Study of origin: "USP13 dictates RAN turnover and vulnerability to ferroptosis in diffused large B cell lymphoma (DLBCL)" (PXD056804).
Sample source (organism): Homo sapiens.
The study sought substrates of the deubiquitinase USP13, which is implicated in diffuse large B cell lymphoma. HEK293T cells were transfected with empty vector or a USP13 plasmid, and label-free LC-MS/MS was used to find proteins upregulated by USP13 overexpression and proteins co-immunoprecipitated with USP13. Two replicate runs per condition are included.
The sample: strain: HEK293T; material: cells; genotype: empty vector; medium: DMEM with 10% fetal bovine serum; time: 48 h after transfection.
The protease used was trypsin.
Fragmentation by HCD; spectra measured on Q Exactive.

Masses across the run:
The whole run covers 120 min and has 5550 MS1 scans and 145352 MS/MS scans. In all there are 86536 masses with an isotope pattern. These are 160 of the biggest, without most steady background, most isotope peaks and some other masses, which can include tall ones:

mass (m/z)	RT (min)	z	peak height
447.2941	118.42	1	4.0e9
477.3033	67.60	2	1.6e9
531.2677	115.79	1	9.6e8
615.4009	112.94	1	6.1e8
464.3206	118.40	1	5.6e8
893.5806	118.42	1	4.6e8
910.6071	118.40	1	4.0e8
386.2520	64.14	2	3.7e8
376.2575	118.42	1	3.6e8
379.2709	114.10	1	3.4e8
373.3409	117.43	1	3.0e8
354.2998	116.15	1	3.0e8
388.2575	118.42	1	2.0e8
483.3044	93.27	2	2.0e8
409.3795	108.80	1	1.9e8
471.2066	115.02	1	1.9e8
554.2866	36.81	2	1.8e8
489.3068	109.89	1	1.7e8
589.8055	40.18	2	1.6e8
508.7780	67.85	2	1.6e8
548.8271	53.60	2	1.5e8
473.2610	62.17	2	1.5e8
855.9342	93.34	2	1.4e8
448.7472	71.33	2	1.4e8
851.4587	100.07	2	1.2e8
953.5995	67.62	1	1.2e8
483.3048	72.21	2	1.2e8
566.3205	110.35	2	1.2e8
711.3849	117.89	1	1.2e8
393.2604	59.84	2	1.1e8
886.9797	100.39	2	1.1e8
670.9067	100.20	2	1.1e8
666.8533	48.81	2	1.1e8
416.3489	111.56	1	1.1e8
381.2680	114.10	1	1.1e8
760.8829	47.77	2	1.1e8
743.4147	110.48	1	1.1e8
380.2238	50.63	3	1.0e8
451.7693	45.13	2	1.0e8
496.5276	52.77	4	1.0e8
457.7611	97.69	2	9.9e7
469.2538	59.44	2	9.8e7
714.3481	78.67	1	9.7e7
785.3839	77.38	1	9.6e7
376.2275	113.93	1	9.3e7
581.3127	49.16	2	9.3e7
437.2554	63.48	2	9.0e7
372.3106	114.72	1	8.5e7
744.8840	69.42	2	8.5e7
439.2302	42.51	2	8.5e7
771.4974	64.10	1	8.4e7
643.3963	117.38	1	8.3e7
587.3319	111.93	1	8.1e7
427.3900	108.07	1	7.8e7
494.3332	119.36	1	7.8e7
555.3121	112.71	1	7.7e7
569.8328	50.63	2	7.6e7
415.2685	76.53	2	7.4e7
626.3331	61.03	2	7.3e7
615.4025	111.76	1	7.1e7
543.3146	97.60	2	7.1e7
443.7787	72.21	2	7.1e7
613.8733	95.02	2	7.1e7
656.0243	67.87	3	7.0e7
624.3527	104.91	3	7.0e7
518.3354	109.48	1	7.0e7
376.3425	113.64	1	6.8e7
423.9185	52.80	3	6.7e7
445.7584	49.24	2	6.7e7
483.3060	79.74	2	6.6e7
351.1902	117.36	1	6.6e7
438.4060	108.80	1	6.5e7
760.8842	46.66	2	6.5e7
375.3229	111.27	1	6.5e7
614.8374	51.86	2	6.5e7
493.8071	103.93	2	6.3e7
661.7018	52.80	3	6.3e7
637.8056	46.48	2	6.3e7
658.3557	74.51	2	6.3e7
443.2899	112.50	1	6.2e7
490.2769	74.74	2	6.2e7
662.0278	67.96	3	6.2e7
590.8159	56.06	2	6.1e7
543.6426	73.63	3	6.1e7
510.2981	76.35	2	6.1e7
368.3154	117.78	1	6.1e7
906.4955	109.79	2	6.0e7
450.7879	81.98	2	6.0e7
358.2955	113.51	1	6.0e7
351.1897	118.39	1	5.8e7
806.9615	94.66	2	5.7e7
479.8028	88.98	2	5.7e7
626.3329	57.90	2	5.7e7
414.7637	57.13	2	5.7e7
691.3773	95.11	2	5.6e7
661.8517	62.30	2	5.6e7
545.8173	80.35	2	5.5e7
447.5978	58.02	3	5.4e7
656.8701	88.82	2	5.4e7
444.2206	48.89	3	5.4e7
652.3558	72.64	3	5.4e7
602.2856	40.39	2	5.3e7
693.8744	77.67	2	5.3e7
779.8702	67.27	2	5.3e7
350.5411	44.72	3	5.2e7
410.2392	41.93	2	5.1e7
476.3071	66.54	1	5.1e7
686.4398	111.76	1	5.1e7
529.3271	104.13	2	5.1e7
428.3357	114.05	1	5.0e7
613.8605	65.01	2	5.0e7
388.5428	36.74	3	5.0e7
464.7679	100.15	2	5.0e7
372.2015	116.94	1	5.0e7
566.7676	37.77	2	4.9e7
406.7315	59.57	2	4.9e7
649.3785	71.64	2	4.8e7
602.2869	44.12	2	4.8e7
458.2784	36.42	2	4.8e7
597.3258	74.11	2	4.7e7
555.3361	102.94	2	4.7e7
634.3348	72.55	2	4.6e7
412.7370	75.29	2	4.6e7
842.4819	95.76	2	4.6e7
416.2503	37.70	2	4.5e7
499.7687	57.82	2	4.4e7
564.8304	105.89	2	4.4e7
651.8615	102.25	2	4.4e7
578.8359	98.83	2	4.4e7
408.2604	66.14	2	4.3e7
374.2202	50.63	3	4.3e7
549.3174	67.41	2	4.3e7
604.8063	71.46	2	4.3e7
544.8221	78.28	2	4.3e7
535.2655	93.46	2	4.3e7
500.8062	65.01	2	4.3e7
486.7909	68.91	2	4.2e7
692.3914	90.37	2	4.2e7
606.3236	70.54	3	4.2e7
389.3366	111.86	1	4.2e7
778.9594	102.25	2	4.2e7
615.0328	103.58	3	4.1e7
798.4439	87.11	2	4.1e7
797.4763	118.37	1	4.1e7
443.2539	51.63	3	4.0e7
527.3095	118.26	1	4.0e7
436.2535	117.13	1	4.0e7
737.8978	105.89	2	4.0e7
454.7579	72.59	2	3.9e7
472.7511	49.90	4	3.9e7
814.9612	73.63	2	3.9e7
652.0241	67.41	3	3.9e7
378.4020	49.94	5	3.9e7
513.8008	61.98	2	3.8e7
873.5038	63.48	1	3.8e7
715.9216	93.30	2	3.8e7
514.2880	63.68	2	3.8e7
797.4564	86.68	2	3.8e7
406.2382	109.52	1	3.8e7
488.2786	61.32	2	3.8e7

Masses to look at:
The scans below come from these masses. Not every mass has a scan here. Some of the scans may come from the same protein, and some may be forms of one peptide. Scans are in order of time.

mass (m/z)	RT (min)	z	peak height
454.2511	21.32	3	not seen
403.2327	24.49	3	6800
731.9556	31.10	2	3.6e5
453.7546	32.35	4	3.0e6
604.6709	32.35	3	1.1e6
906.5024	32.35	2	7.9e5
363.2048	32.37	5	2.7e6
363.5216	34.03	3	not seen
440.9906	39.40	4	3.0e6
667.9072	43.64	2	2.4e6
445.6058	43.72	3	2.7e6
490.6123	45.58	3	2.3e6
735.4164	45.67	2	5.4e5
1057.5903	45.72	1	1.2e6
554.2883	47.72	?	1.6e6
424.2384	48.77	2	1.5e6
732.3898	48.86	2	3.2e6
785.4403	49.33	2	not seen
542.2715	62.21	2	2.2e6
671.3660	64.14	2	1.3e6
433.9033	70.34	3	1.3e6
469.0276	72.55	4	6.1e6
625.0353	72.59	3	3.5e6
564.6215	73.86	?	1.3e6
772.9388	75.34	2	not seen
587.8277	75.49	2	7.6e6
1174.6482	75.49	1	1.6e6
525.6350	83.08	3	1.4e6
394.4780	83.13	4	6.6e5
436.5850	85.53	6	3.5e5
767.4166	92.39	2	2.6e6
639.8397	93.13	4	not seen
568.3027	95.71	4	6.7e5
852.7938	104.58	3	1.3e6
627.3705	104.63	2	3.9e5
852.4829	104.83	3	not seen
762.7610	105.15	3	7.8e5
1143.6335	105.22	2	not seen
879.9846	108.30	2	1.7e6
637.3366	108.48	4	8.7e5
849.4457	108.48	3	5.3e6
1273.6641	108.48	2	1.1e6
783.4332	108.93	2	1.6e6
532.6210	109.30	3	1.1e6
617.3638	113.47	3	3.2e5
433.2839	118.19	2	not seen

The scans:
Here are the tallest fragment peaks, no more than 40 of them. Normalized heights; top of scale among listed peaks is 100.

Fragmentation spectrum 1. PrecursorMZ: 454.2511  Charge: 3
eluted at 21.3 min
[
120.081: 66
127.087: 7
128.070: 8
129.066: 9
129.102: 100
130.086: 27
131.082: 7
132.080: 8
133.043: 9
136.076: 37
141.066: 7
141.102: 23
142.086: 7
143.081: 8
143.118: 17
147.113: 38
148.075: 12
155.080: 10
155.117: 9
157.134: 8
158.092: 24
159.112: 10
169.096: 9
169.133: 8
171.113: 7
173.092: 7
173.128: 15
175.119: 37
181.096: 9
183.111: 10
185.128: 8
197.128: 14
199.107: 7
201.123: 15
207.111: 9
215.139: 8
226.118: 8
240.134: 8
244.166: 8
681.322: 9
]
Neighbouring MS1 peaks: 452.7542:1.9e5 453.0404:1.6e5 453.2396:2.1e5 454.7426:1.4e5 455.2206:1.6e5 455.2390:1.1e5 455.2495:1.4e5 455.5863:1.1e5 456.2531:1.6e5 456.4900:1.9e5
Assigned peaks:
- y1, 175.119
- y1-NH3, 158.092
- b2-H2O, 240.134
Top candidate: KEKPAAVATAM(ox)AR picked at isotope +1 0.60
From: Fanconi anemia group I protein (FANCI, Q9NVI1), if the peptide is right

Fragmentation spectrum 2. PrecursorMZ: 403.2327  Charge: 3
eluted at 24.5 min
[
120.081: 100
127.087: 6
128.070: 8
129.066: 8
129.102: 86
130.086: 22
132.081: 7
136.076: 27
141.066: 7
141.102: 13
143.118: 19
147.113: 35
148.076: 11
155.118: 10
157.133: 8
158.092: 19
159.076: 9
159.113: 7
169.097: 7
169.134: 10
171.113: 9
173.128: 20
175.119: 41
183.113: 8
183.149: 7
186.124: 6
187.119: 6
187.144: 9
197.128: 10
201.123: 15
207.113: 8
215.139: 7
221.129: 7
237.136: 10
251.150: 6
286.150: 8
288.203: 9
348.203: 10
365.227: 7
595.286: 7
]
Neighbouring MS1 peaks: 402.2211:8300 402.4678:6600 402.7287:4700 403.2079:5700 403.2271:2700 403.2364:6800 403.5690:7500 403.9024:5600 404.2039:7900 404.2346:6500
Assigned peaks:
- y1-H2O, 129.102
- y1, 147.113
- imm Y, 136.076
- y1-NH3, 130.086
- b3(2+), 158.092
- a2, 159.076
- y5, 595.286
- y3(2+), 159.113
Top candidate: GEKLALDYGIK picked at isotope +1 0.35; or GEKLAIDYGIK picked at isotope +1 0.35
Leucine and isoleucine cannot be told apart here.
From: Ras-related protein Rab-8A (RAB8A, P61006) (or a close relative), if the peptide is right

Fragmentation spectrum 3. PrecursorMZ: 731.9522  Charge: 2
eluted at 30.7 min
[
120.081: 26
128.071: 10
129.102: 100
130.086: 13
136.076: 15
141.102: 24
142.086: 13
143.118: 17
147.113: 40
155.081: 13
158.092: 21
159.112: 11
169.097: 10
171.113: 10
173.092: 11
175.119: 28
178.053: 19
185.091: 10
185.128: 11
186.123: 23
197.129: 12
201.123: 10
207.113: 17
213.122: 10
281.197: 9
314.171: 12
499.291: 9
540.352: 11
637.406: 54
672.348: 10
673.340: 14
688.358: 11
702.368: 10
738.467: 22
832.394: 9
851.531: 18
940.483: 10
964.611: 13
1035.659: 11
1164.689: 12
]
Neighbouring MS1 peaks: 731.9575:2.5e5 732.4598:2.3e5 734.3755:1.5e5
Assigned peaks:
- y1-H2O, 129.102
- y6, 637.406
- y1, 147.113
- b2, 186.123
- y7, 738.467
- y8, 851.531
- y9, 964.611
- y1-NH3, 130.086
- y11, 1164.689
- internal LEA, 314.171
- y5, 540.352
- y10, 1035.659
- b2-NH3, 169.097
- b5, 499.291
- b3-H2O, 281.197
Top candidate: GKLEAIITPPPAKK 0.99
From: Core histone macro-H2A.1 (MACROH2A1, O75367)

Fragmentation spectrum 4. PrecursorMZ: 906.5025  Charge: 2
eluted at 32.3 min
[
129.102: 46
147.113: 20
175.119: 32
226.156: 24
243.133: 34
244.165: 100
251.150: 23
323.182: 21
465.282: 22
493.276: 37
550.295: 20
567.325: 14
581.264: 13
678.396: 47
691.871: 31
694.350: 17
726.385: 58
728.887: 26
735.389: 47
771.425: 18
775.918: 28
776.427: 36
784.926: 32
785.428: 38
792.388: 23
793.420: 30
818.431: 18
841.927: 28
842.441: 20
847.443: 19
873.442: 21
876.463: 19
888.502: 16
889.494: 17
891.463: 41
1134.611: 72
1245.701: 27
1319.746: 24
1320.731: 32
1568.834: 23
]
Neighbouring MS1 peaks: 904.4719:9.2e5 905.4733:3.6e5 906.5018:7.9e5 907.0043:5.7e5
Assigned peaks:
- y2, 244.165
- y10, 1134.611
- b13-H2O(2+), 726.385
- b6, 678.396
- b13(2+), 735.389
- y1-H2O, 129.102
- y14(2+), 785.428
- b4, 493.276
- b14-NH3(2+), 776.427
- b2, 243.133
- y12 isotope, 1320.731
- b14(2+), 784.926
- b12(2+), 691.871
- b14-H2O(2+), 775.918
- b11, 1245.701
- y13(2+), 728.887
- y12, 1319.746
- y2-H2O, 226.156
- internal LH, 251.150
- b14, 1568.834
- a4, 465.282
- internal HGK, 323.182
- y1, 147.113
- b5, 550.295
- y5, 567.325
Top candidate: IELHGKPIEVEHSVPK 0.99
From: Insulin-like growth factor 2 mRNA-binding protein 3 (IGF2BP3, O00425)

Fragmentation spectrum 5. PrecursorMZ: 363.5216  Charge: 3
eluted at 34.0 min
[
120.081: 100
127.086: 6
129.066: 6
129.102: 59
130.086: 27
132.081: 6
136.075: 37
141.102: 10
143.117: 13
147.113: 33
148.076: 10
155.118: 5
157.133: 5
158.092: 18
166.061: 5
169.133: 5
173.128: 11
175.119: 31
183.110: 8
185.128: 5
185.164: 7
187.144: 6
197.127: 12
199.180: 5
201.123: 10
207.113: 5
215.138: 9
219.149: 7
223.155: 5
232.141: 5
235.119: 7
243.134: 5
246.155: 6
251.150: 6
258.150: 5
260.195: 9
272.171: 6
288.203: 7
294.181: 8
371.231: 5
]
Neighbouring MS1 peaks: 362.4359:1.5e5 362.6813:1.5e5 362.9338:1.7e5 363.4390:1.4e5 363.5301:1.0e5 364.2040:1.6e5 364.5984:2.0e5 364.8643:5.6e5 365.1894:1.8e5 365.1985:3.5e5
Assigned peaks: no assignments
Top candidate: no peptide assigned

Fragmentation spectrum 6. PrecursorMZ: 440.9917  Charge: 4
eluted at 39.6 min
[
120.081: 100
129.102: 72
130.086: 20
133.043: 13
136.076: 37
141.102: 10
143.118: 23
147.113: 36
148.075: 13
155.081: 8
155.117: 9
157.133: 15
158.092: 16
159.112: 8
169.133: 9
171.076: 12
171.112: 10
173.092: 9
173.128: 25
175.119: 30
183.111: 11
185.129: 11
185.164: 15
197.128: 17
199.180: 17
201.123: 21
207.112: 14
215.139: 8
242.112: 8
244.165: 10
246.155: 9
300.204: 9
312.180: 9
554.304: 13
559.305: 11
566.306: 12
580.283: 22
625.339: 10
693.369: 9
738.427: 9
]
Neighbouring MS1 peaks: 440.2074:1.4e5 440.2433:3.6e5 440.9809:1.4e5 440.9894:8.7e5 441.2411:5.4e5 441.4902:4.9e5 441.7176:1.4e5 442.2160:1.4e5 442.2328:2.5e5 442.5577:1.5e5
Assigned peaks:
- y1, 175.119
- y1-NH3, 158.092
- y8, 738.427
Top candidate: ERSRVEPPAAAAPGVPR picked at isotope +1 0.60
From: Isoform 2 of Transcription factor HES-7 (HES7, Q9BYE0-2), if the peptide is right

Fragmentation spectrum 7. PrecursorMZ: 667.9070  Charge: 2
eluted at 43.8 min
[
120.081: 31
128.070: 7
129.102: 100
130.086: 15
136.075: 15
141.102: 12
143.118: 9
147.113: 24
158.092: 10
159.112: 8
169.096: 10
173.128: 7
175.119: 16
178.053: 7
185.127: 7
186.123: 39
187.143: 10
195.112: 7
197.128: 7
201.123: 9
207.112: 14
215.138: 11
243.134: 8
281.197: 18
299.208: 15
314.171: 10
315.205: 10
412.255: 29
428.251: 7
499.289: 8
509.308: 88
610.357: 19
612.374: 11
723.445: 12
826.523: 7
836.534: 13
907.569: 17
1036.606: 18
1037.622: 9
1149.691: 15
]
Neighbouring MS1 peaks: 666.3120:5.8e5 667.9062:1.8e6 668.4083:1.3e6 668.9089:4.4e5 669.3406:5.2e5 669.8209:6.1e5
Relative to scan 3, this peptide measures about 128.09 Da lighter. Shared peaks include that scan's b2, b5 and y1. Moved by the same mass: scan 3's y5 to 412.255 (y4 here), y6 to 509.308 (y5 here), y8 to 723.445 (y7 here), y9 to 836.534 (y8 here), y10 to 907.569 (y9 here).
Assigned peaks:
- y1-H2O, 129.102
- y5, 509.308
- b2, 186.123
- y4, 412.255
- y1, 147.113
- y6, 610.357
- y10, 1036.606
- b3-H2O, 281.197
- y9, 907.569
- y1-NH3, 130.086
- b3, 299.208
- y11, 1149.691
- y8, 836.534
- y7, 723.445
- internal IT, 215.138
- b6, 612.374
- b2-NH3, 169.096
- y3, 315.205
- internal LEA, 314.171
- internal IT-CO, 187.143
- y2-NH3, 201.123
- y10 isotope, 1037.622
- b5, 499.289
- internal LE, 243.134
- internal IT-H2O, 197.128
- internal PP, 195.112
- b8, 826.523
- internal AI, 185.127
- b4, 428.251
Top candidate: GKLEAIITPPPAK 0.99
From: Core histone macro-H2A.1 (MACROH2A1, O75367)

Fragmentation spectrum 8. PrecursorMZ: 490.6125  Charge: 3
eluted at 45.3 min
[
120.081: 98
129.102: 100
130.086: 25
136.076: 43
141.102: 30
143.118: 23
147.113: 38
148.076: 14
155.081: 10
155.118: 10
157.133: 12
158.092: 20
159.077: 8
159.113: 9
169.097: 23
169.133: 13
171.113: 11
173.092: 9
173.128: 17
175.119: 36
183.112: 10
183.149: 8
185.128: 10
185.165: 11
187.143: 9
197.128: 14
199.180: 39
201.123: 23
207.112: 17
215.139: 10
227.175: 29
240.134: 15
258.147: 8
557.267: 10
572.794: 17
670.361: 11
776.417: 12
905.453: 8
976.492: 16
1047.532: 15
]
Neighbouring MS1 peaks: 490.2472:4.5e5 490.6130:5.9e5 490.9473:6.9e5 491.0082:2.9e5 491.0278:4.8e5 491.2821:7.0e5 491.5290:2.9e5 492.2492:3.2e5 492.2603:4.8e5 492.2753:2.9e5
Assigned peaks:
- y1-H2O, 129.102
- a2, 199.180
- y1, 147.113
- b2, 227.175
- y1-NH3, 130.086
- y11(2+), 572.794
- y9, 976.492
- internal PAA, 240.134
- y10, 1047.532
- y7, 776.417
- y13-NH3(2+), 670.361
- y8, 905.453
Top candidate: LLVPAAEGEDSLKK 0.99
From: KH domain-containing RNA-binding protein QKI (QKI, Q96PU8)

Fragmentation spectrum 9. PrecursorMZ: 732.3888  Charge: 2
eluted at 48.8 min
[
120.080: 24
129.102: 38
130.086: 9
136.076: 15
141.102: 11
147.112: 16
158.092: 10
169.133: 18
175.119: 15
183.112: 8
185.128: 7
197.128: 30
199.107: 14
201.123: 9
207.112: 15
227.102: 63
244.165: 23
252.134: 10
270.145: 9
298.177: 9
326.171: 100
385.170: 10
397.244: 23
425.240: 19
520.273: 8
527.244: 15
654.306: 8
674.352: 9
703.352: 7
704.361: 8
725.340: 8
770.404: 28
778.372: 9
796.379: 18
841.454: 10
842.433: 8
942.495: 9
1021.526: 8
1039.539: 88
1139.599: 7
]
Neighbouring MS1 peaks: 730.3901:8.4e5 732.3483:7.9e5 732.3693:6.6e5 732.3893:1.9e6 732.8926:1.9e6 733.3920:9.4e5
Assigned peaks:
- b3, 326.171
- y11, 1039.539
- internal PE, 227.102
- y1-H2O, 129.102
- b2, 197.128
- y8, 770.404
- a4, 397.244
- y2, 244.165
- b4, 425.240
- a2, 169.133
- y1, 147.112
- internal PATDAA, 527.244
- internal PT, 199.107
- internal PTA-H2O, 252.134
- internal PATD, 385.170
- internal PTA, 270.145
- y1-NH3, 130.086
- y10, 942.495
- a3, 298.177
- y11(2+), 520.273
- y11-H2O, 1021.526
Top candidate: VPEVPTAPATDAAPK 0.99
From: Septin-9 (SEPTIN9, Q9UHD8)

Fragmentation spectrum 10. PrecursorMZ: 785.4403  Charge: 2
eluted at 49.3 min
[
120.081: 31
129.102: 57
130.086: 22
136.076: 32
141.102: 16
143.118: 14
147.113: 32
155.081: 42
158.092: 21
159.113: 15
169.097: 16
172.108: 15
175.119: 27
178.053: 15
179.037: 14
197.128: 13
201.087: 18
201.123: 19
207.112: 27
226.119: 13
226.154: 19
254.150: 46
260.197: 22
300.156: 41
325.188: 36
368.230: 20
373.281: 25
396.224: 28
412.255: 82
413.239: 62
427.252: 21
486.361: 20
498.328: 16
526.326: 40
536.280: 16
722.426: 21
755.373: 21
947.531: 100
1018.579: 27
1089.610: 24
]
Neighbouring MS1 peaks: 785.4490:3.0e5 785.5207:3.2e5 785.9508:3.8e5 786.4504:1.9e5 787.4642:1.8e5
Assigned peaks:
- y11, 947.531
- y4, 412.255
- y1-H2O, 129.102
- internal GVP, 254.150
- b4, 325.188
- y1, 147.113
- internal PGVAA, 396.224
- y12, 1018.579
- y13, 1089.610
- y1-NH3, 130.086
- y8, 722.426
- y2-NH3, 201.123
- internal APG, 226.119
Top candidate: AGVPGVAAPGAPAAAPPAK 0.90
From: Serine/threonine-protein kinase PLK1 (PLK1, P53350)

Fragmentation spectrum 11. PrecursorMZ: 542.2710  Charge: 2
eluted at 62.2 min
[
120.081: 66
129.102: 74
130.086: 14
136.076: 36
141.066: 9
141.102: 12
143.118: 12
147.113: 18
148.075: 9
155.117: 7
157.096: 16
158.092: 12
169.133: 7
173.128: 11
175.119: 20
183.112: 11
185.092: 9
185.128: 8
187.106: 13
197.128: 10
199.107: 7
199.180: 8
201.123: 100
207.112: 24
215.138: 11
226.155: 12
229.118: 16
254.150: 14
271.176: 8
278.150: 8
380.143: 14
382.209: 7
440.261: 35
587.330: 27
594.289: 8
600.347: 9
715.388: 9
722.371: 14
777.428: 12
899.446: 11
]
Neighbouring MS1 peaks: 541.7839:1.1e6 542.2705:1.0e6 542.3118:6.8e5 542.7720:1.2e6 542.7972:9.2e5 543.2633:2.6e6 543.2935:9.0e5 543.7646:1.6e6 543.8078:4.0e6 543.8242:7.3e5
Assigned peaks:
- y1-H2O, 129.102
- imm F, 120.081
- imm Y, 136.076
- y1, 147.113
- a2, 157.096
- y1-NH3, 130.086
- y7, 899.446
- b2, 185.092
Top candidate: SPFEVYVDK 0.65
From: Filamin-A (FLNA, P21333), if the peptide is right

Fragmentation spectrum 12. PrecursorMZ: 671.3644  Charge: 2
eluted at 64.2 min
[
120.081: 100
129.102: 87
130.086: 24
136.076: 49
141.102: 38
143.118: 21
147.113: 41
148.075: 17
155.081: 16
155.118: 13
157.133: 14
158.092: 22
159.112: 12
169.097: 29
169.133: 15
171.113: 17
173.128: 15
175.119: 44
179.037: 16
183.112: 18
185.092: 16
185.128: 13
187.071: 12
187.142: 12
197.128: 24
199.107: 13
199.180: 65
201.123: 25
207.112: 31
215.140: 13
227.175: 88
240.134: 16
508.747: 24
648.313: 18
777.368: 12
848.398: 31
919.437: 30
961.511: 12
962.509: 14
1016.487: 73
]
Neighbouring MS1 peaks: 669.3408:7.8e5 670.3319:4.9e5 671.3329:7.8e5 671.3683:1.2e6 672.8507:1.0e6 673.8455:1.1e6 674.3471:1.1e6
Against scan 8, this peptide measures about 128.10 Da lighter. The peaks in common include scan 8's b2 and y1. Moved by the same mass, divided by the ion's charge: scan 8's y7 to 648.313 (y6 here), y8 to 777.368 (y7 here), y9 to 848.398 (y8 here), y10 to 919.437 (y9 here), y11(2+) to 508.747 (y10(2+) here).
Assigned peaks:
- b2, 227.175
- y1-H2O, 129.102
- y10, 1016.487
- a2, 199.180
- y1, 147.113
- y8, 848.398
- y9, 919.437
- y1-NH3, 130.086
- y10(2+), 508.747
- y6, 648.313
- internal PAA, 240.134
- y7, 777.368
Top candidate: LLVPAAEGEDSLK 0.99
From: KH domain-containing RNA-binding protein QKI (QKI, Q96PU8)

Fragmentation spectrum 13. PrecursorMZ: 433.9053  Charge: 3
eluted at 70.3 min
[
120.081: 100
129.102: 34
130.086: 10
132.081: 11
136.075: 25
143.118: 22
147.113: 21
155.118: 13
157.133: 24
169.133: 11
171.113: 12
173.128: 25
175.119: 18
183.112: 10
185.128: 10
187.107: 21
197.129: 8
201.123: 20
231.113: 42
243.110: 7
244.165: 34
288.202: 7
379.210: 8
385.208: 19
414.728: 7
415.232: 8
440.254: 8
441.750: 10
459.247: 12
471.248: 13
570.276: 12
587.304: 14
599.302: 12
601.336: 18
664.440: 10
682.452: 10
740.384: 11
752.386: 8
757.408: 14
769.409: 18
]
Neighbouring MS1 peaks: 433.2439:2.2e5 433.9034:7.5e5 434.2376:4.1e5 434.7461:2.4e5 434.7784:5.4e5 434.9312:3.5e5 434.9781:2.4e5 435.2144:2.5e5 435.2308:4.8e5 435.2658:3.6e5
Assigned peaks:
- y1, 175.119
- b7, 570.276
- y2, 288.202
Top candidate: (ac)-AAAAAATAAAAASIR 0.35; or GGEVTRPLEVSR 0.05
Another sequence also explains some of the peaks.
From: Sec1 family domain-containing protein 1 (SCFD1, Q8WVM8), if the peptide is right

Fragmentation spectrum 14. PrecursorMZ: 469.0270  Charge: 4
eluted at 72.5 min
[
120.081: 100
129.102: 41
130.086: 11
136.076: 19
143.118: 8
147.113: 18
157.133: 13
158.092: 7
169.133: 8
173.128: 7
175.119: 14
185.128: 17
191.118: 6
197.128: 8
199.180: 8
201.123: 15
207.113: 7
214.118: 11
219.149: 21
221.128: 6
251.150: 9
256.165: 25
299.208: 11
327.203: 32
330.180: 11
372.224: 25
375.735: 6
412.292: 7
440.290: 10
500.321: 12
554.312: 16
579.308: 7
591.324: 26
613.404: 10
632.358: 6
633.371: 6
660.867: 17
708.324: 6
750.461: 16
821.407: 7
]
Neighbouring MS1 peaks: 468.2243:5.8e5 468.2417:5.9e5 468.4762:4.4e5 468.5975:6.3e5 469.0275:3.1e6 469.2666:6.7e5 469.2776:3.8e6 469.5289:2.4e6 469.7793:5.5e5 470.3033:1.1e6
Assigned peaks:
- y1-H2O, 129.102
- b4, 327.203
- b3, 256.165
- y4, 372.224
- y1, 147.113
- b2, 185.128
- y13(2+), 660.867
- y7, 750.461
- y10(2+), 554.312
- y2-NH3, 201.123
- a2, 157.133
- y5, 500.321
- y1-NH3, 130.086
- a4, 299.208
- internal AAA, 214.118
- y6, 613.404
- b5, 440.290
- internal IH, 251.150
- a5, 412.292
- y12(2+), 632.358
- y7(2+), 375.735
Top candidate: LAAAILGGVDQ(deam)IHIKPGAK 0.95
From: rRNA 2'-O-methyltransferase fibrillarin (FBL, P22087)

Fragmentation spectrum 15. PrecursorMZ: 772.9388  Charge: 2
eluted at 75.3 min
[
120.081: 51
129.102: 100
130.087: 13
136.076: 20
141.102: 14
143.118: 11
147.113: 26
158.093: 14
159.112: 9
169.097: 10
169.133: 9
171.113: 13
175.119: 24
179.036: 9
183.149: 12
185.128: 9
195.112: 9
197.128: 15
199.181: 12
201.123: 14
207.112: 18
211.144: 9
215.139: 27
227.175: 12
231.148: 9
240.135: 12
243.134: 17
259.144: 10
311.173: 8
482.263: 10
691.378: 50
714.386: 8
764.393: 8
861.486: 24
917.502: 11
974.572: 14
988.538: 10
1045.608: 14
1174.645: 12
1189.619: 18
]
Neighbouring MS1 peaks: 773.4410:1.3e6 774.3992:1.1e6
Assigned peaks:
- y1-H2O, 129.102
- imm F, 120.081
- y7, 691.378
- a2, 215.139
- y1, 147.113
- y9, 861.486
- b2, 243.134
- y10, 974.572
- y11, 1045.608
- y1-NH3, 130.087
- internal PAA, 240.135
- y12, 1174.645
- b4-H2O, 482.263
- internal PAAA, 311.173
Top candidate: ELKEALGIPAAASFK 0.99
From: Bifunctional purine biosynthesis protein ATIC (ATIC, P31939)

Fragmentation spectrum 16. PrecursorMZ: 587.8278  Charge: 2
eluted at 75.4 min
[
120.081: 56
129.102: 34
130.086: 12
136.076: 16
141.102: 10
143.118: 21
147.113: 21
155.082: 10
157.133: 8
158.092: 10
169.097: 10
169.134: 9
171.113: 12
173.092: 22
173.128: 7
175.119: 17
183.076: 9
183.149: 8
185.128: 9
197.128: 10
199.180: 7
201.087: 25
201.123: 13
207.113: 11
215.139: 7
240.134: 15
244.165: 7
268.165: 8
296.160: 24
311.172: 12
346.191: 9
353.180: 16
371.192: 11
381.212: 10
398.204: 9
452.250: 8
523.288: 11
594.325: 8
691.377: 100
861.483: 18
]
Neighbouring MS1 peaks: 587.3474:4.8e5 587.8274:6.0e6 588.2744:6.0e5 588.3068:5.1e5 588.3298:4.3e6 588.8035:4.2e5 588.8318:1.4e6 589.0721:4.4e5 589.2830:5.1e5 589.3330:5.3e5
Compared with scan 15, this peptide measures about 370.22 Da lighter. The peaks in common include that scan's y1, y7 and y9.
Assigned peaks:
- y7, 691.377
- imm F, 120.081
- y1-H2O, 129.102
- b2, 201.087
- b3-H2O, 296.160
- a2, 173.092
- y1, 147.113
- internal LG-CO, 143.118
- y9, 861.483
- b4-H2O, 353.180
- internal PAA, 240.134
- internal LG, 171.113
- y1-NH3, 130.086
- internal PAAA, 311.172
- b4, 371.192
- y5, 523.288
- y3, 381.212
- internal PA, 169.097
- internal PA-CO, 141.102
- internal AL, 185.128
- b2-H2O, 183.076
- y7(2+), 346.191
- internal PAAAS, 398.204
- internal AL-CO, 157.133
- y4, 452.250
- internal GIP, 268.165
- y6, 594.325
Top candidate: EALGIPAAASFK 0.99
From: Bifunctional purine biosynthesis protein ATIC (ATIC, P31939)

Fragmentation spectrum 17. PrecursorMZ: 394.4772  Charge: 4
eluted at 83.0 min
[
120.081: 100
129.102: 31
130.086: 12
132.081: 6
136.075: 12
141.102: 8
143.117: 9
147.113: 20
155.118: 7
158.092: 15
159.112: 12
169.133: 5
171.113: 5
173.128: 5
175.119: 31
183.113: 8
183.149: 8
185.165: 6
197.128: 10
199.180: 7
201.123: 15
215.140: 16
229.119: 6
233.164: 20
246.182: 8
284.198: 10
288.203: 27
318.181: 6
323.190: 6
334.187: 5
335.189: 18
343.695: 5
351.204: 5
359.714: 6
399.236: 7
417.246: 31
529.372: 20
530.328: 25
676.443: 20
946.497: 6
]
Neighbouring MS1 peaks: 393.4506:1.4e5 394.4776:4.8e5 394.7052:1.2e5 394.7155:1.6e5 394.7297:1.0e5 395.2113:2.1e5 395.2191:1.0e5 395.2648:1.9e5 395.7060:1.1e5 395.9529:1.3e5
Assigned peaks:
- imm F, 120.081
- y3, 417.246
- y1, 175.119
- y2, 288.203
- y4, 530.328
- y1-NH3, 158.092
- internal VE-CO, 201.123
- internal AVL, 284.198
- internal AV-CO, 143.117
- y3-H2O, 399.236
- internal VE, 229.119
- b9, 946.497
- internal AV, 171.113
Top candidate: KGGKEFVEAVLELR 0.90
From: Core histone macro-H2A.1 (MACROH2A1, O75367)

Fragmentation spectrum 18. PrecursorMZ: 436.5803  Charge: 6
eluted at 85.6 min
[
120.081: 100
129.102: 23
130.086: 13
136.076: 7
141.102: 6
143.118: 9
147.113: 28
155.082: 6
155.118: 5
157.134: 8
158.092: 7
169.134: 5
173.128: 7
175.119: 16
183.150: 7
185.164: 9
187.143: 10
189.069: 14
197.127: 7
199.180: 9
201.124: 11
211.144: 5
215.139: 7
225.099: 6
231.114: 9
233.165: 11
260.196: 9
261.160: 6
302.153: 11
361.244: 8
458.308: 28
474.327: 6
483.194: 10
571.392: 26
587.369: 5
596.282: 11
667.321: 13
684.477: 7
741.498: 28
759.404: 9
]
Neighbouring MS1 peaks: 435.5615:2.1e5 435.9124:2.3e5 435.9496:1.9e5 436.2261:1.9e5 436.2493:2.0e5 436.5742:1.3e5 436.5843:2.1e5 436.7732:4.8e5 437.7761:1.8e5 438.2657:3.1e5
Assigned peaks:
- imm F, 120.081
- y1, 147.113
- y1-H2O, 129.102
- y1-NH3, 130.086
- y3(2+), 187.143
- y2, 260.196
- a2, 183.150
- y4, 474.327
- b2, 211.144
Top candidate: IPIEDKDLINTANWRVNFTILK picked at isotope +1 0.30; or SIVTDLVSQMDPHGRRTIFVLTK picked at isotope +1 0.10
Another sequence also explains some of the peaks.

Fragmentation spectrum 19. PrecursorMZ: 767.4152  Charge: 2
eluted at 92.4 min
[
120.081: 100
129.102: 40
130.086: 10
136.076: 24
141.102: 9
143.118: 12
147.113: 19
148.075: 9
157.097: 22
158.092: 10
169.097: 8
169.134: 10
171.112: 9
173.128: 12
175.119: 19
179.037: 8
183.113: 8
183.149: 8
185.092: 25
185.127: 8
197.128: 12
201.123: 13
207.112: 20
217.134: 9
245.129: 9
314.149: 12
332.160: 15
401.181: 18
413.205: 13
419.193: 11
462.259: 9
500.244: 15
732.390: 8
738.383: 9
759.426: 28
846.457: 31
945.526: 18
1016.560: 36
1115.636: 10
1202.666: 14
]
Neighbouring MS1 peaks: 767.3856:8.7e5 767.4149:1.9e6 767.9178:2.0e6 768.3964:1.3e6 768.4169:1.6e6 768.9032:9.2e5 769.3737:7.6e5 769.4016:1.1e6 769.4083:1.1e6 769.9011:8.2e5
Assigned peaks:
- imm F, 120.081
- y1-H2O, 129.102
- y10, 1016.560
- y8, 846.457
- y7, 759.426
- b2, 185.092
- a2, 157.097
- y1, 147.113
- b4-H2O, 401.181
- y9, 945.526
- b3, 332.160
- y12, 1202.666
- internal SL, 201.123
- internal PSLD, 413.205
- internal VA-CO, 143.118
- internal SL-CO, 173.128
- b3-H2O, 314.149
- b4, 419.193
- y1-NH3, 130.086
- y11, 1115.636
- internal VA, 171.112
- internal PF, 245.129
- y4, 462.259
- internal PF-CO, 217.134
- internal SL-H2O, 183.113
Top candidate: SPFSVAVSPSLDLSK 0.99
From: Filamin-A (FLNA, P21333)

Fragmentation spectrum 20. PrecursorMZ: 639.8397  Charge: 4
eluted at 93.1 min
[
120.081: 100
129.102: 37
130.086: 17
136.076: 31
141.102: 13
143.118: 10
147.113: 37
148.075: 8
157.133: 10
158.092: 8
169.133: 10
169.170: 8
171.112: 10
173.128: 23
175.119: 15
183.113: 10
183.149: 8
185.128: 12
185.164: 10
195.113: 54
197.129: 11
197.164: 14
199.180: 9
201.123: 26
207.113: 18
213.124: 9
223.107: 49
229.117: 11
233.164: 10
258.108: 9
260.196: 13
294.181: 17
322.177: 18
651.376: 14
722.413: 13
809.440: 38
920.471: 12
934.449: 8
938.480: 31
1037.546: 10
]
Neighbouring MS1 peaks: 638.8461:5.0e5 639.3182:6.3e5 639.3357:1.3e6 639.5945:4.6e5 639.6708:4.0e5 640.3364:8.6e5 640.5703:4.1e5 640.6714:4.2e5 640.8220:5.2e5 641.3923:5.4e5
Assigned peaks:
- imm Y, 136.076
- y1, 175.119
- b9-NH3, 934.449
- y1-NH3, 158.092
Top candidate: EPKVVN(deam)GPEILNKYVGESEANIR 0.40; or LFFTSTLRNHHSRVYFMTLGK picked at isotope +1 0.05; or EPKVVNGPEILN(deam)KYVGESEANIR 0.05
From: Vesicle-fusing ATPase (NSF, P46459), if the peptide is right

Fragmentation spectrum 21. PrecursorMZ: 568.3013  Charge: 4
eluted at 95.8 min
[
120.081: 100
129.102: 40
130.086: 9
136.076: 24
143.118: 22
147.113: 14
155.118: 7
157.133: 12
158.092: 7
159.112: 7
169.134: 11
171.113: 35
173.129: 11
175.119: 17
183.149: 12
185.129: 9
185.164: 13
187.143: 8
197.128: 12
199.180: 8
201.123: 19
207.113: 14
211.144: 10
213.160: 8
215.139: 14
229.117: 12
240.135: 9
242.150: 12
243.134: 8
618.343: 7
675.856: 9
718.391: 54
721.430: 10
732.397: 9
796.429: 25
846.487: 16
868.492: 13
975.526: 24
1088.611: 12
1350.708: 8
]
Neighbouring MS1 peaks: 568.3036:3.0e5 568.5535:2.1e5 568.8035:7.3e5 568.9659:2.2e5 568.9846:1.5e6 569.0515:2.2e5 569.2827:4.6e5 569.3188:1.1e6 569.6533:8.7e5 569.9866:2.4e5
Assigned peaks:
- imm F, 120.081
- y1-H2O, 129.102
- y10, 975.526
- y1, 147.113
- y11, 1088.611
- y1-NH3, 130.086
- y3(2+), 159.112
Top candidate: KAMKQGFEFNIMVVGQSGLGK picked at isotope +1 0.30; or KAMKQGFEFN(deam)IMVVGQSGLGK 0.25
A deamidated peptide is hard to tell from a heavier isotope of the unmodified one.
From: Septin-9 (SEPTIN9, Q9UHD8), if the peptide is right

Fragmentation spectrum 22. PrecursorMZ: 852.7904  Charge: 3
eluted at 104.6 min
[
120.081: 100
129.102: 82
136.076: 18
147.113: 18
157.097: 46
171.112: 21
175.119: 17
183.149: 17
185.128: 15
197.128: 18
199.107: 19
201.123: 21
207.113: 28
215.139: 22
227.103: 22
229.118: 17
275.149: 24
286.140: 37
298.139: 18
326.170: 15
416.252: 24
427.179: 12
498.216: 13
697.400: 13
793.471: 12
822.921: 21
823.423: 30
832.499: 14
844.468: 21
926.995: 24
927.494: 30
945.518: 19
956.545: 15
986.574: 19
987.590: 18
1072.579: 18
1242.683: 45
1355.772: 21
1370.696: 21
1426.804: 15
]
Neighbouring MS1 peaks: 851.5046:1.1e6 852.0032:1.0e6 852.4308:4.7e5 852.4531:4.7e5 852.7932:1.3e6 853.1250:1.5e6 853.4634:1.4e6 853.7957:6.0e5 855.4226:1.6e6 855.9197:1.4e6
Assigned peaks:
- imm F, 120.081
- a2, 129.102
- b2, 157.097
- y12, 1242.683
- b3, 286.140
- internal PE, 227.103
- internal IT, 215.139
- b14, 1370.696
- internal LG, 171.112
- internal VE-CO, 201.123
- y8, 844.468
- y13, 1355.772
- internal PE-CO, 199.107
- y10, 1072.579
- internal IT-H2O, 197.128
- y1, 147.113
- internal PEA, 298.139
- internal VE, 229.118
- y14, 1426.804
- internal AL, 185.128
- y7, 697.400
Top candidate: GVEITGFPEAQALGLEVFHAGTALK picked at isotope +1 0.70; or GVEITGFPEAQ(deam)ALGLEVFHAGTALK 0.15
A deamidated peptide is hard to tell from a heavier isotope of the unmodified one.
From: Trifunctional purine biosynthetic protein adenosine-3 (GART, P22102)

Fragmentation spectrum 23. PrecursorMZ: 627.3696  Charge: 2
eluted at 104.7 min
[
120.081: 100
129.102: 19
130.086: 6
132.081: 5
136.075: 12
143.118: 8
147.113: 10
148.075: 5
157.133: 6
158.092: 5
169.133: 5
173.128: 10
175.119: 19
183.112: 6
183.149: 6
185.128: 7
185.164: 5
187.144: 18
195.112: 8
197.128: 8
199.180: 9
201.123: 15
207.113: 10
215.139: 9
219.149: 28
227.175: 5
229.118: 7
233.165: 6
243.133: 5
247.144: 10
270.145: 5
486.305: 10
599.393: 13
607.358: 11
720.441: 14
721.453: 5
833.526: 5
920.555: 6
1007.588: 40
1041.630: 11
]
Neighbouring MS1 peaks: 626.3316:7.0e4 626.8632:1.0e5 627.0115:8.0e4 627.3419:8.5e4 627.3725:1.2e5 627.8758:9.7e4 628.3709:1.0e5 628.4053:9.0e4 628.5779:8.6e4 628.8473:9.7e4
Assigned peaks:
- imm F, 120.081
- y9, 1007.588
- a2, 219.149
- y1, 175.119
- internal LT-CO, 187.144
- internal SL, 201.123
- y6, 720.441
- y5, 607.358
- internal SL-CO, 173.128
- b2, 247.144
- internal LT, 215.139
- internal LL-CO, 199.180
- internal LT-H2O, 197.128
- internal AL, 185.128
- y8, 920.555
- internal SL-H2O, 183.112
- internal AL-CO, 157.133
- y6 isotope, 721.453
- y1-NH3, 158.092
- y7, 833.526
- internal LL, 227.175
Top candidate: FVSSLLTALFR 0.99
From: Fanconi anemia group I protein (FANCI, Q9NVI1)

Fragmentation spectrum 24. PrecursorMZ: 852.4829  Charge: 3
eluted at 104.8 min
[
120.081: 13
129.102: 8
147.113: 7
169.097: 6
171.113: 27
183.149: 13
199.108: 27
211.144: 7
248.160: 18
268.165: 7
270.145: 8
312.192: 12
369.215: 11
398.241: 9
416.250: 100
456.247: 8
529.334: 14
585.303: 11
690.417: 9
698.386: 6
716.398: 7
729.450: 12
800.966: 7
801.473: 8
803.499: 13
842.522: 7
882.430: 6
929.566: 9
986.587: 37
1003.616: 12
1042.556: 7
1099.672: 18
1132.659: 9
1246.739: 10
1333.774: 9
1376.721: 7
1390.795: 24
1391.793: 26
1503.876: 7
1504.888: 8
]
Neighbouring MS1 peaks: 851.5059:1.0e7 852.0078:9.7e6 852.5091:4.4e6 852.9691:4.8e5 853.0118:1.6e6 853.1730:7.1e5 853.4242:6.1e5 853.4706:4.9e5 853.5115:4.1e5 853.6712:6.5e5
Assigned peaks:
- b7, 801.473
- y4-H2O, 456.247
Top candidate: MSTRVLLATLSIPITPERTDIAR picked at isotope +1 0.55; or TGPFLPSVRVPRPLHPNQLGSTGK 0.10
Another sequence also explains some of the peaks.
From: Eukaryotic translation initiation factor 3 subunit A (EIF3A, Q14152), if the peptide is right

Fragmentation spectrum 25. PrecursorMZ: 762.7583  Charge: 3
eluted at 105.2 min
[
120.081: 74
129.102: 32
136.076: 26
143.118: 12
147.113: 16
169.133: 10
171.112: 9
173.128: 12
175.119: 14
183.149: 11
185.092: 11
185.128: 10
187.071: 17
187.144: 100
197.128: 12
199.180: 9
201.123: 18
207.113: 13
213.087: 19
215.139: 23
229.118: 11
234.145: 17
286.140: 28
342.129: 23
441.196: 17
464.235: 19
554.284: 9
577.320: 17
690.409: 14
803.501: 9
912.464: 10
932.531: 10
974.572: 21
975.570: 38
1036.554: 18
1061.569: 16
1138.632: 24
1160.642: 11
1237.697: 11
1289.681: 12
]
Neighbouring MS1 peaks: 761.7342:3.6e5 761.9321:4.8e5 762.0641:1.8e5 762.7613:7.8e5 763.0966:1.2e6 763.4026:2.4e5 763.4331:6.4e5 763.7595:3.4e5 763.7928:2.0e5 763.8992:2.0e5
Assigned peaks:
- a2, 187.144
- y1-H2O, 129.102
- b2, 215.139
- internal PDE, 342.129
- y4, 464.235
- y18(2+), 1036.554
- y5, 577.320
- internal PDEV, 441.196
- y2, 234.145
- y1, 147.113
- y9, 1061.569
- y6, 690.409
- y11, 1289.681
- b2-H2O, 197.128
- y10, 1160.642
- y8, 932.531
- internal PDEVL, 554.284
Top candidate: TLPDEVLTKEVEELILTESK 0.90
From: Apoptosis inhibitor 5 (API5, Q9BZZ5)

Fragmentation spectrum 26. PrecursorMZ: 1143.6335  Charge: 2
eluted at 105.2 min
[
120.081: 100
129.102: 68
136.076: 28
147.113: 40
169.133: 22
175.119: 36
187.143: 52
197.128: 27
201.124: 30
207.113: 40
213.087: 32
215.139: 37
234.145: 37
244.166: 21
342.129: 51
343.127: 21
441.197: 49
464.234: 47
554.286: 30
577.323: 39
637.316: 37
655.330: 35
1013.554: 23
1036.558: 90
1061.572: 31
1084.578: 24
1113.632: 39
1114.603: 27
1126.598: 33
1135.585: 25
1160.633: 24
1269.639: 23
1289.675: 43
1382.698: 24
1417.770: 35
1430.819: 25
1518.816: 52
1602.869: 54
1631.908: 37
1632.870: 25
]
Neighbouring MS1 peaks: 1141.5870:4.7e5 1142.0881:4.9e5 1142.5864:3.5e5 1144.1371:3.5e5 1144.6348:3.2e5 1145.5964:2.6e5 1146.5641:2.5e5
The same neutral mass as scan 25, in a different charge state and at about the same time. Recurring here: that scan's y1, y2, y4, y5, y9, y10, y11 and y18(2+).
Assigned peaks:
- y18(2+), 1036.558
- y1-H2O, 129.102
- y13, 1518.816
- a2, 187.143
- internal PDE, 342.129
- internal PDEV, 441.197
- y4, 464.234
- y11, 1289.675
- y1, 147.113
- y5, 577.323
- b2, 215.139
- y2, 234.145
- y14, 1631.908
- b6-H2O, 637.316
- b6, 655.330
- y12, 1417.770
- b10, 1126.598
- internal PD, 213.087
- y9, 1061.572
- internal PDEVL, 554.286
- b2-H2O, 197.128
- y19-NH3(2+), 1084.578
- y10, 1160.633
- internal PDE isotope, 343.127
Top candidate: TLPDEVLTKEVEELILTESK 0.99
From: Apoptosis inhibitor 5 (API5, Q9BZZ5)

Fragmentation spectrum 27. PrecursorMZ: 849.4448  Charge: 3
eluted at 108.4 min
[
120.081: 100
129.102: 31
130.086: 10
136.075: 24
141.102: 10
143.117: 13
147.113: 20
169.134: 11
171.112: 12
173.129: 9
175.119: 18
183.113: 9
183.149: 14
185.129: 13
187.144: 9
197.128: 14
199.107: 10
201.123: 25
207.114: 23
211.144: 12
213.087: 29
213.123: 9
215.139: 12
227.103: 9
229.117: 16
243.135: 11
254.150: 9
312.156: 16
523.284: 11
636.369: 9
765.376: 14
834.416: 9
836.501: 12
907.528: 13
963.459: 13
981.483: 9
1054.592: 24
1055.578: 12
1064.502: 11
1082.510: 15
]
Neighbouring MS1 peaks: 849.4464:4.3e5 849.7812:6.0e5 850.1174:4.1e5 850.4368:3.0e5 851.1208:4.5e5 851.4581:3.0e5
Assigned peaks:
- imm F, 120.081
- y1-H2O, 129.102
- internal PD, 213.087
- internal SI, 201.123
- y10, 1054.592
- y1, 147.113
- internal ID, 229.117
- internal PDV, 312.156
- b11, 1082.510
- b8, 765.376
- b10-H2O, 963.459
- a2, 143.117
- y9, 907.528
- internal AI, 185.129
- b2, 171.112
- y8, 836.501
- y10 isotope, 1055.578
- y5, 523.284
- b11-H2O, 1064.502
- internal TP, 199.107
- y1-NH3, 130.086
- y6, 636.369
- internal SI-H2O, 183.113
- b10, 981.483
- internal SI-CO, 173.129
- b9-H2O, 834.416
Top candidate: GIHSAIDASQ(deam)TPDVVFASILAAFSK 0.90
From: Adenylate kinase 2, mitochondrial (AK2, P54819)

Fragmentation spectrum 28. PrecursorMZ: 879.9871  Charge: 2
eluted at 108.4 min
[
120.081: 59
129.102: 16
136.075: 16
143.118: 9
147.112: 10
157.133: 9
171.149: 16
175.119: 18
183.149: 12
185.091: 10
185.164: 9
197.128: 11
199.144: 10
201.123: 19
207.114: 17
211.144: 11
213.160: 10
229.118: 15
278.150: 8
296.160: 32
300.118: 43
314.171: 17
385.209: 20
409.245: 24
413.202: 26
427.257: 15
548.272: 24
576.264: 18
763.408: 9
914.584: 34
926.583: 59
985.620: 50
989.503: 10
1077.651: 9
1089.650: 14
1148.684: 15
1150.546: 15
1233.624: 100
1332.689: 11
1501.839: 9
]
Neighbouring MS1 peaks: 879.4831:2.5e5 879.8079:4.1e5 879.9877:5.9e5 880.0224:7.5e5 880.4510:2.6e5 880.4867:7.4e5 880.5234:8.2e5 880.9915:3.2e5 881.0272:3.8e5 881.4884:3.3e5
Assigned peaks: no assignments
Top candidate: no reliable match

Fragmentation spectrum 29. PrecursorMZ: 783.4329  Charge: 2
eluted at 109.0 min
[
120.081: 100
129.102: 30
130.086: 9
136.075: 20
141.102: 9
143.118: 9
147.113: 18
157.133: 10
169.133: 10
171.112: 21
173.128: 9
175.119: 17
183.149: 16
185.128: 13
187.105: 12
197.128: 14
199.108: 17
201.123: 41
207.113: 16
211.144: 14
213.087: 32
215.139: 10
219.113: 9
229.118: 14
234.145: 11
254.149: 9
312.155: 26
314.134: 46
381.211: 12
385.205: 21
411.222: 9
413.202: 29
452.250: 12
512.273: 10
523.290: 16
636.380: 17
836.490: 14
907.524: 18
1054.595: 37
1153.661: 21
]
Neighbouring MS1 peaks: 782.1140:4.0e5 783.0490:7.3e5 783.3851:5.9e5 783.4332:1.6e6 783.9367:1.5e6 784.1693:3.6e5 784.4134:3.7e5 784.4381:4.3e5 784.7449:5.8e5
Relative to scan 27, the neutral mass is about 980.46 Da lighter. Shared peaks include scan 27's y1, y5, y8, y9 and y10.
Assigned peaks:
- imm F, 120.081
- b3, 314.134
- internal SI, 201.123
- y10, 1054.595
- internal PD, 213.087
- y1-H2O, 129.102
- b4, 413.202
- internal PDV, 312.155
- a4, 385.205
- y11, 1153.661
- a2, 171.112
- y1, 147.113
- y9, 907.524
- b2, 199.108
- y5, 523.290
- y8, 836.490
- internal LA, 185.128
- y4, 452.250
- y3, 381.211
- y2, 234.145
- b5, 512.273
- internal LA-CO, 157.133
- internal SI-CO, 173.128
- y1-NH3, 130.086
- internal PDVV, 411.222
- internal FA, 219.113
Top candidate: TPDVVFASILAAFSK 0.99
From: Adenylate kinase 2, mitochondrial (AK2, P54819)

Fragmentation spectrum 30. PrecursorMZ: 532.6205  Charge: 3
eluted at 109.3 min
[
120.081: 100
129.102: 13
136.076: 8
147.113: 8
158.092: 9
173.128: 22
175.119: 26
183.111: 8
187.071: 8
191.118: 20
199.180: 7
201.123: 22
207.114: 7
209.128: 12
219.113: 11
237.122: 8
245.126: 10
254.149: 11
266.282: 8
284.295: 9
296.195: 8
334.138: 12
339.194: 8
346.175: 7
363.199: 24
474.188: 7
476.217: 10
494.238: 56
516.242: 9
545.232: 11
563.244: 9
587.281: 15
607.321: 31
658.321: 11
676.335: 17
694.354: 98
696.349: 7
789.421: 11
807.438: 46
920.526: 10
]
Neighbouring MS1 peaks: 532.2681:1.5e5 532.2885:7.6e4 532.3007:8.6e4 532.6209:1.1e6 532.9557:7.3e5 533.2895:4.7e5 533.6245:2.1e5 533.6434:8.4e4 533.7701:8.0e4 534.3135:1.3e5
Assigned peaks:
- imm F, 120.081
- y6, 694.354
- y4, 494.238
- y7, 807.438
- y5, 607.321
- y1, 175.119
- y3, 363.199
- internal SL, 201.123
- internal SL-CO, 173.128
- a2, 191.118
- b7, 676.335
- b3, 334.138
- b7-H2O, 658.321
- b2, 219.113
- b8, 789.421
- b6-H2O, 545.232
- y2-NH3, 245.126
- y8, 920.526
- b5, 476.217
- b6, 563.244
- y1-NH3, 158.092
- internal SL-H2O, 183.111
- internal AD, 187.071
- y3-NH3, 346.175
Top candidate: FADAASLLLSLMTSR 0.99
From: Nuclear pore complex protein Nup85 (NUP85, Q9BW27)

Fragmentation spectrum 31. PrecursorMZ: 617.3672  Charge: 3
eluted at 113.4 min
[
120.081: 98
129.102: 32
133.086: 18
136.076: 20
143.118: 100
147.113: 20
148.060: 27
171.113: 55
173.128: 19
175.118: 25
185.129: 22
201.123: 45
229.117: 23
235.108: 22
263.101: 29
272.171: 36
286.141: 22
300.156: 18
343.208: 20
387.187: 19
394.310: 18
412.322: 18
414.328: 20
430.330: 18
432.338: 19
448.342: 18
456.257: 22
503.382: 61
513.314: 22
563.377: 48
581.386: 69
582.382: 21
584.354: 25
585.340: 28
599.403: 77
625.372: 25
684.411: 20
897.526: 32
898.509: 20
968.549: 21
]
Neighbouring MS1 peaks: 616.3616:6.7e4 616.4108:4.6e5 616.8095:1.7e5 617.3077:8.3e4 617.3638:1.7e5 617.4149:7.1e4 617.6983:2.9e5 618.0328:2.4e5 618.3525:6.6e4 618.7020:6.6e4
Assigned peaks:
- b6, 584.354
- y1, 175.118
- y11-NH3(2+), 625.372
- y14(3+), 513.314
- b2, 185.129
Top candidate: ALQASIVKLDQPANLLR 0.60; or GLGNLKILKNEVNGKPR 0.15
Another sequence also explains some of the peaks.
From: Eukaryotic translation initiation factor 4 gamma 3 (EIF4G3, O43432), if the peptide is right

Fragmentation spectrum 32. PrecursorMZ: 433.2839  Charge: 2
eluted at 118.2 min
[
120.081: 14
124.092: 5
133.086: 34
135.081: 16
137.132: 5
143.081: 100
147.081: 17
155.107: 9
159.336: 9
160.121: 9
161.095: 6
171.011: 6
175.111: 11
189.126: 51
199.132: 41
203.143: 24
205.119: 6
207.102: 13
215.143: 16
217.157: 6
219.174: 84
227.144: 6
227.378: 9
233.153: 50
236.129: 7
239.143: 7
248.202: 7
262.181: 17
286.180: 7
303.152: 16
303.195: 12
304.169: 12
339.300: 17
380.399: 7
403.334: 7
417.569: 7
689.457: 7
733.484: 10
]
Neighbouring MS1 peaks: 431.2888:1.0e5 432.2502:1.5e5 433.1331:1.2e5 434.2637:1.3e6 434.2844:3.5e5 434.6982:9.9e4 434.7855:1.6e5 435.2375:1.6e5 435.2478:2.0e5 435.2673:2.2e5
Assigned peaks:
- b2, 215.143
Top candidate: TLLLLHR 0.30; or TLILLHR 0.30
Leucine and isoleucine cannot be told apart here.
From: Glycolipid transfer protein domain-containing protein 2 (GLTPD2, A6NH11) (or a close relative), if the peptide is right

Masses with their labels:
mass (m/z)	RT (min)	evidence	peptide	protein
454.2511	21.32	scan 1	KEKPAAVATAM(ox)AR picked at isotope +1 (uncertain)	FANCI, if the peptide is right
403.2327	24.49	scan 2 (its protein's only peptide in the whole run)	GEKLALDYGIK picked at isotope +1 (only a guess)	RAB8A (or a close relative), if the peptide is right (rests on one peptide)
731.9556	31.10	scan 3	GKLEAIITPPPAKK	MACROH2A1
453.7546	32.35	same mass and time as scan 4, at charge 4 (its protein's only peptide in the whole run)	IELHGKPIEVEHSVPK	IGF2BP3 (rests on one peptide)
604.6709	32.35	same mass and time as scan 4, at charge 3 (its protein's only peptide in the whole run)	IELHGKPIEVEHSVPK	IGF2BP3 (rests on one peptide)
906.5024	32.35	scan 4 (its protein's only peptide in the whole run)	IELHGKPIEVEHSVPK	IGF2BP3 (rests on one peptide)
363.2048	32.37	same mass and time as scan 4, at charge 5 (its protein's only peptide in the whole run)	IELHGKPIEVEHSVPK	IGF2BP3 (rests on one peptide)
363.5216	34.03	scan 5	not assigned	-
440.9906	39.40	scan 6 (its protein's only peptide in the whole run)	ERSRVEPPAAAAPGVPR picked at isotope +1 (uncertain)	HES7, if the peptide is right (rests on one peptide)
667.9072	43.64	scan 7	GKLEAIITPPPAK	MACROH2A1
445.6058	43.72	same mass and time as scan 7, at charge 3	GKLEAIITPPPAK	MACROH2A1
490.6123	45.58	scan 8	LLVPAAEGEDSLKK	QKI
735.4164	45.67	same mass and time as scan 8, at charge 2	LLVPAAEGEDSLKK	QKI
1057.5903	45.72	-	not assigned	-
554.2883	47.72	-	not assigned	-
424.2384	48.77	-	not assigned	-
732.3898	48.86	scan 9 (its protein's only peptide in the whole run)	VPEVPTAPATDAAPK	SEPTIN9 (rests on one peptide)
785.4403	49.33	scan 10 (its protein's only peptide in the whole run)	AGVPGVAAPGAPAAAPPAK	PLK1 (rests on one peptide)
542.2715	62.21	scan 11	SPFEVYVDK (uncertain)	FLNA, if the peptide is right
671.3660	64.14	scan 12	LLVPAAEGEDSLK	QKI
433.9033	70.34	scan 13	(ac)-AAAAAATAAAAASIR (only a guess)	SCFD1, if the peptide is right
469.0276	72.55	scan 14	LAAAILGGVDQ(deam)IHIKPGAK	FBL
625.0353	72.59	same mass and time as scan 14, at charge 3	LAAAILGGVDQ(deam)IHIKPGAK	FBL
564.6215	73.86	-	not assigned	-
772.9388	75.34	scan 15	ELKEALGIPAAASFK	ATIC
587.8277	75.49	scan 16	EALGIPAAASFK	ATIC
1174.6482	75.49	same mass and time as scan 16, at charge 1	EALGIPAAASFK	ATIC
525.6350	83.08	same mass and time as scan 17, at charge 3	KGGKEFVEAVLELR	MACROH2A1
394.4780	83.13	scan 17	KGGKEFVEAVLELR	MACROH2A1
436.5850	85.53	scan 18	IPIEDKDLINTANWRVNFTILK picked at isotope +1 (only a guess)	-
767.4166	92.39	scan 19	SPFSVAVSPSLDLSK	FLNA
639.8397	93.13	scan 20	EPKVVN(deam)GPEILNKYVGESEANIR (only a guess)	NSF, if the peptide is right
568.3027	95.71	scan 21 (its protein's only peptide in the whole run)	KAMKQGFEFNIMVVGQSGLGK picked at isotope +1 (only a guess)	SEPTIN9, if the peptide is right (rests on one peptide)
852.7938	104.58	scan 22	GVEITGFPEAQALGLEVFHAGTALK picked at isotope +1 (uncertain)	GART
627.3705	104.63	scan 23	FVSSLLTALFR	FANCI
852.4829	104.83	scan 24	MSTRVLLATLSIPITPERTDIAR picked at isotope +1 (uncertain)	EIF3A, if the peptide is right
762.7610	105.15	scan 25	TLPDEVLTKEVEELILTESK	API5
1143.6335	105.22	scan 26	TLPDEVLTKEVEELILTESK	API5
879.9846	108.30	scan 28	not assigned	-
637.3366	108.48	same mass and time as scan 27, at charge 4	GIHSAIDASQ(deam)TPDVVFASILAAFSK	AK2
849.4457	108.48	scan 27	GIHSAIDASQ(deam)TPDVVFASILAAFSK	AK2
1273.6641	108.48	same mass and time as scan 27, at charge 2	GIHSAIDASQ(deam)TPDVVFASILAAFSK	AK2
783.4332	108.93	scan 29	TPDVVFASILAAFSK	AK2
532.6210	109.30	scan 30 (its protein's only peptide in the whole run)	FADAASLLLSLMTSR	NUP85 (rests on one peptide)
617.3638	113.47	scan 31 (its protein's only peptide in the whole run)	ALQASIVKLDQPANLLR (uncertain)	EIF4G3, if the peptide is right (rests on one peptide)
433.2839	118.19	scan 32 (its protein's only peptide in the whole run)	TLLLLHR (only a guess)	GLTPD2 (or a close relative), if the peptide is right (rests on one peptide)

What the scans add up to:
- Scans 3, 7 and 17: 3 peptides of Core histone macro-H2A.1 (MACROH2A1, O75367). These scans cover residues 122-135 and 233-246 of its 369 residues.
- Scans 8 and 12: 2 peptides of KH domain-containing RNA-binding protein QKI (QKI, Q96PU8). These scans cover residues 178-191 of its 341 residues.
- Scans 15 and 16: 2 peptides of Bifunctional purine biosynthesis protein ATIC (ATIC, P31939). These scans cover residues 252-266 of its 592 residues.
- Scans 27 and 29: 2 peptides of Adenylate kinase 2, mitochondrial (AK2, P54819). These scans cover residues 205-229 of its 239 residues.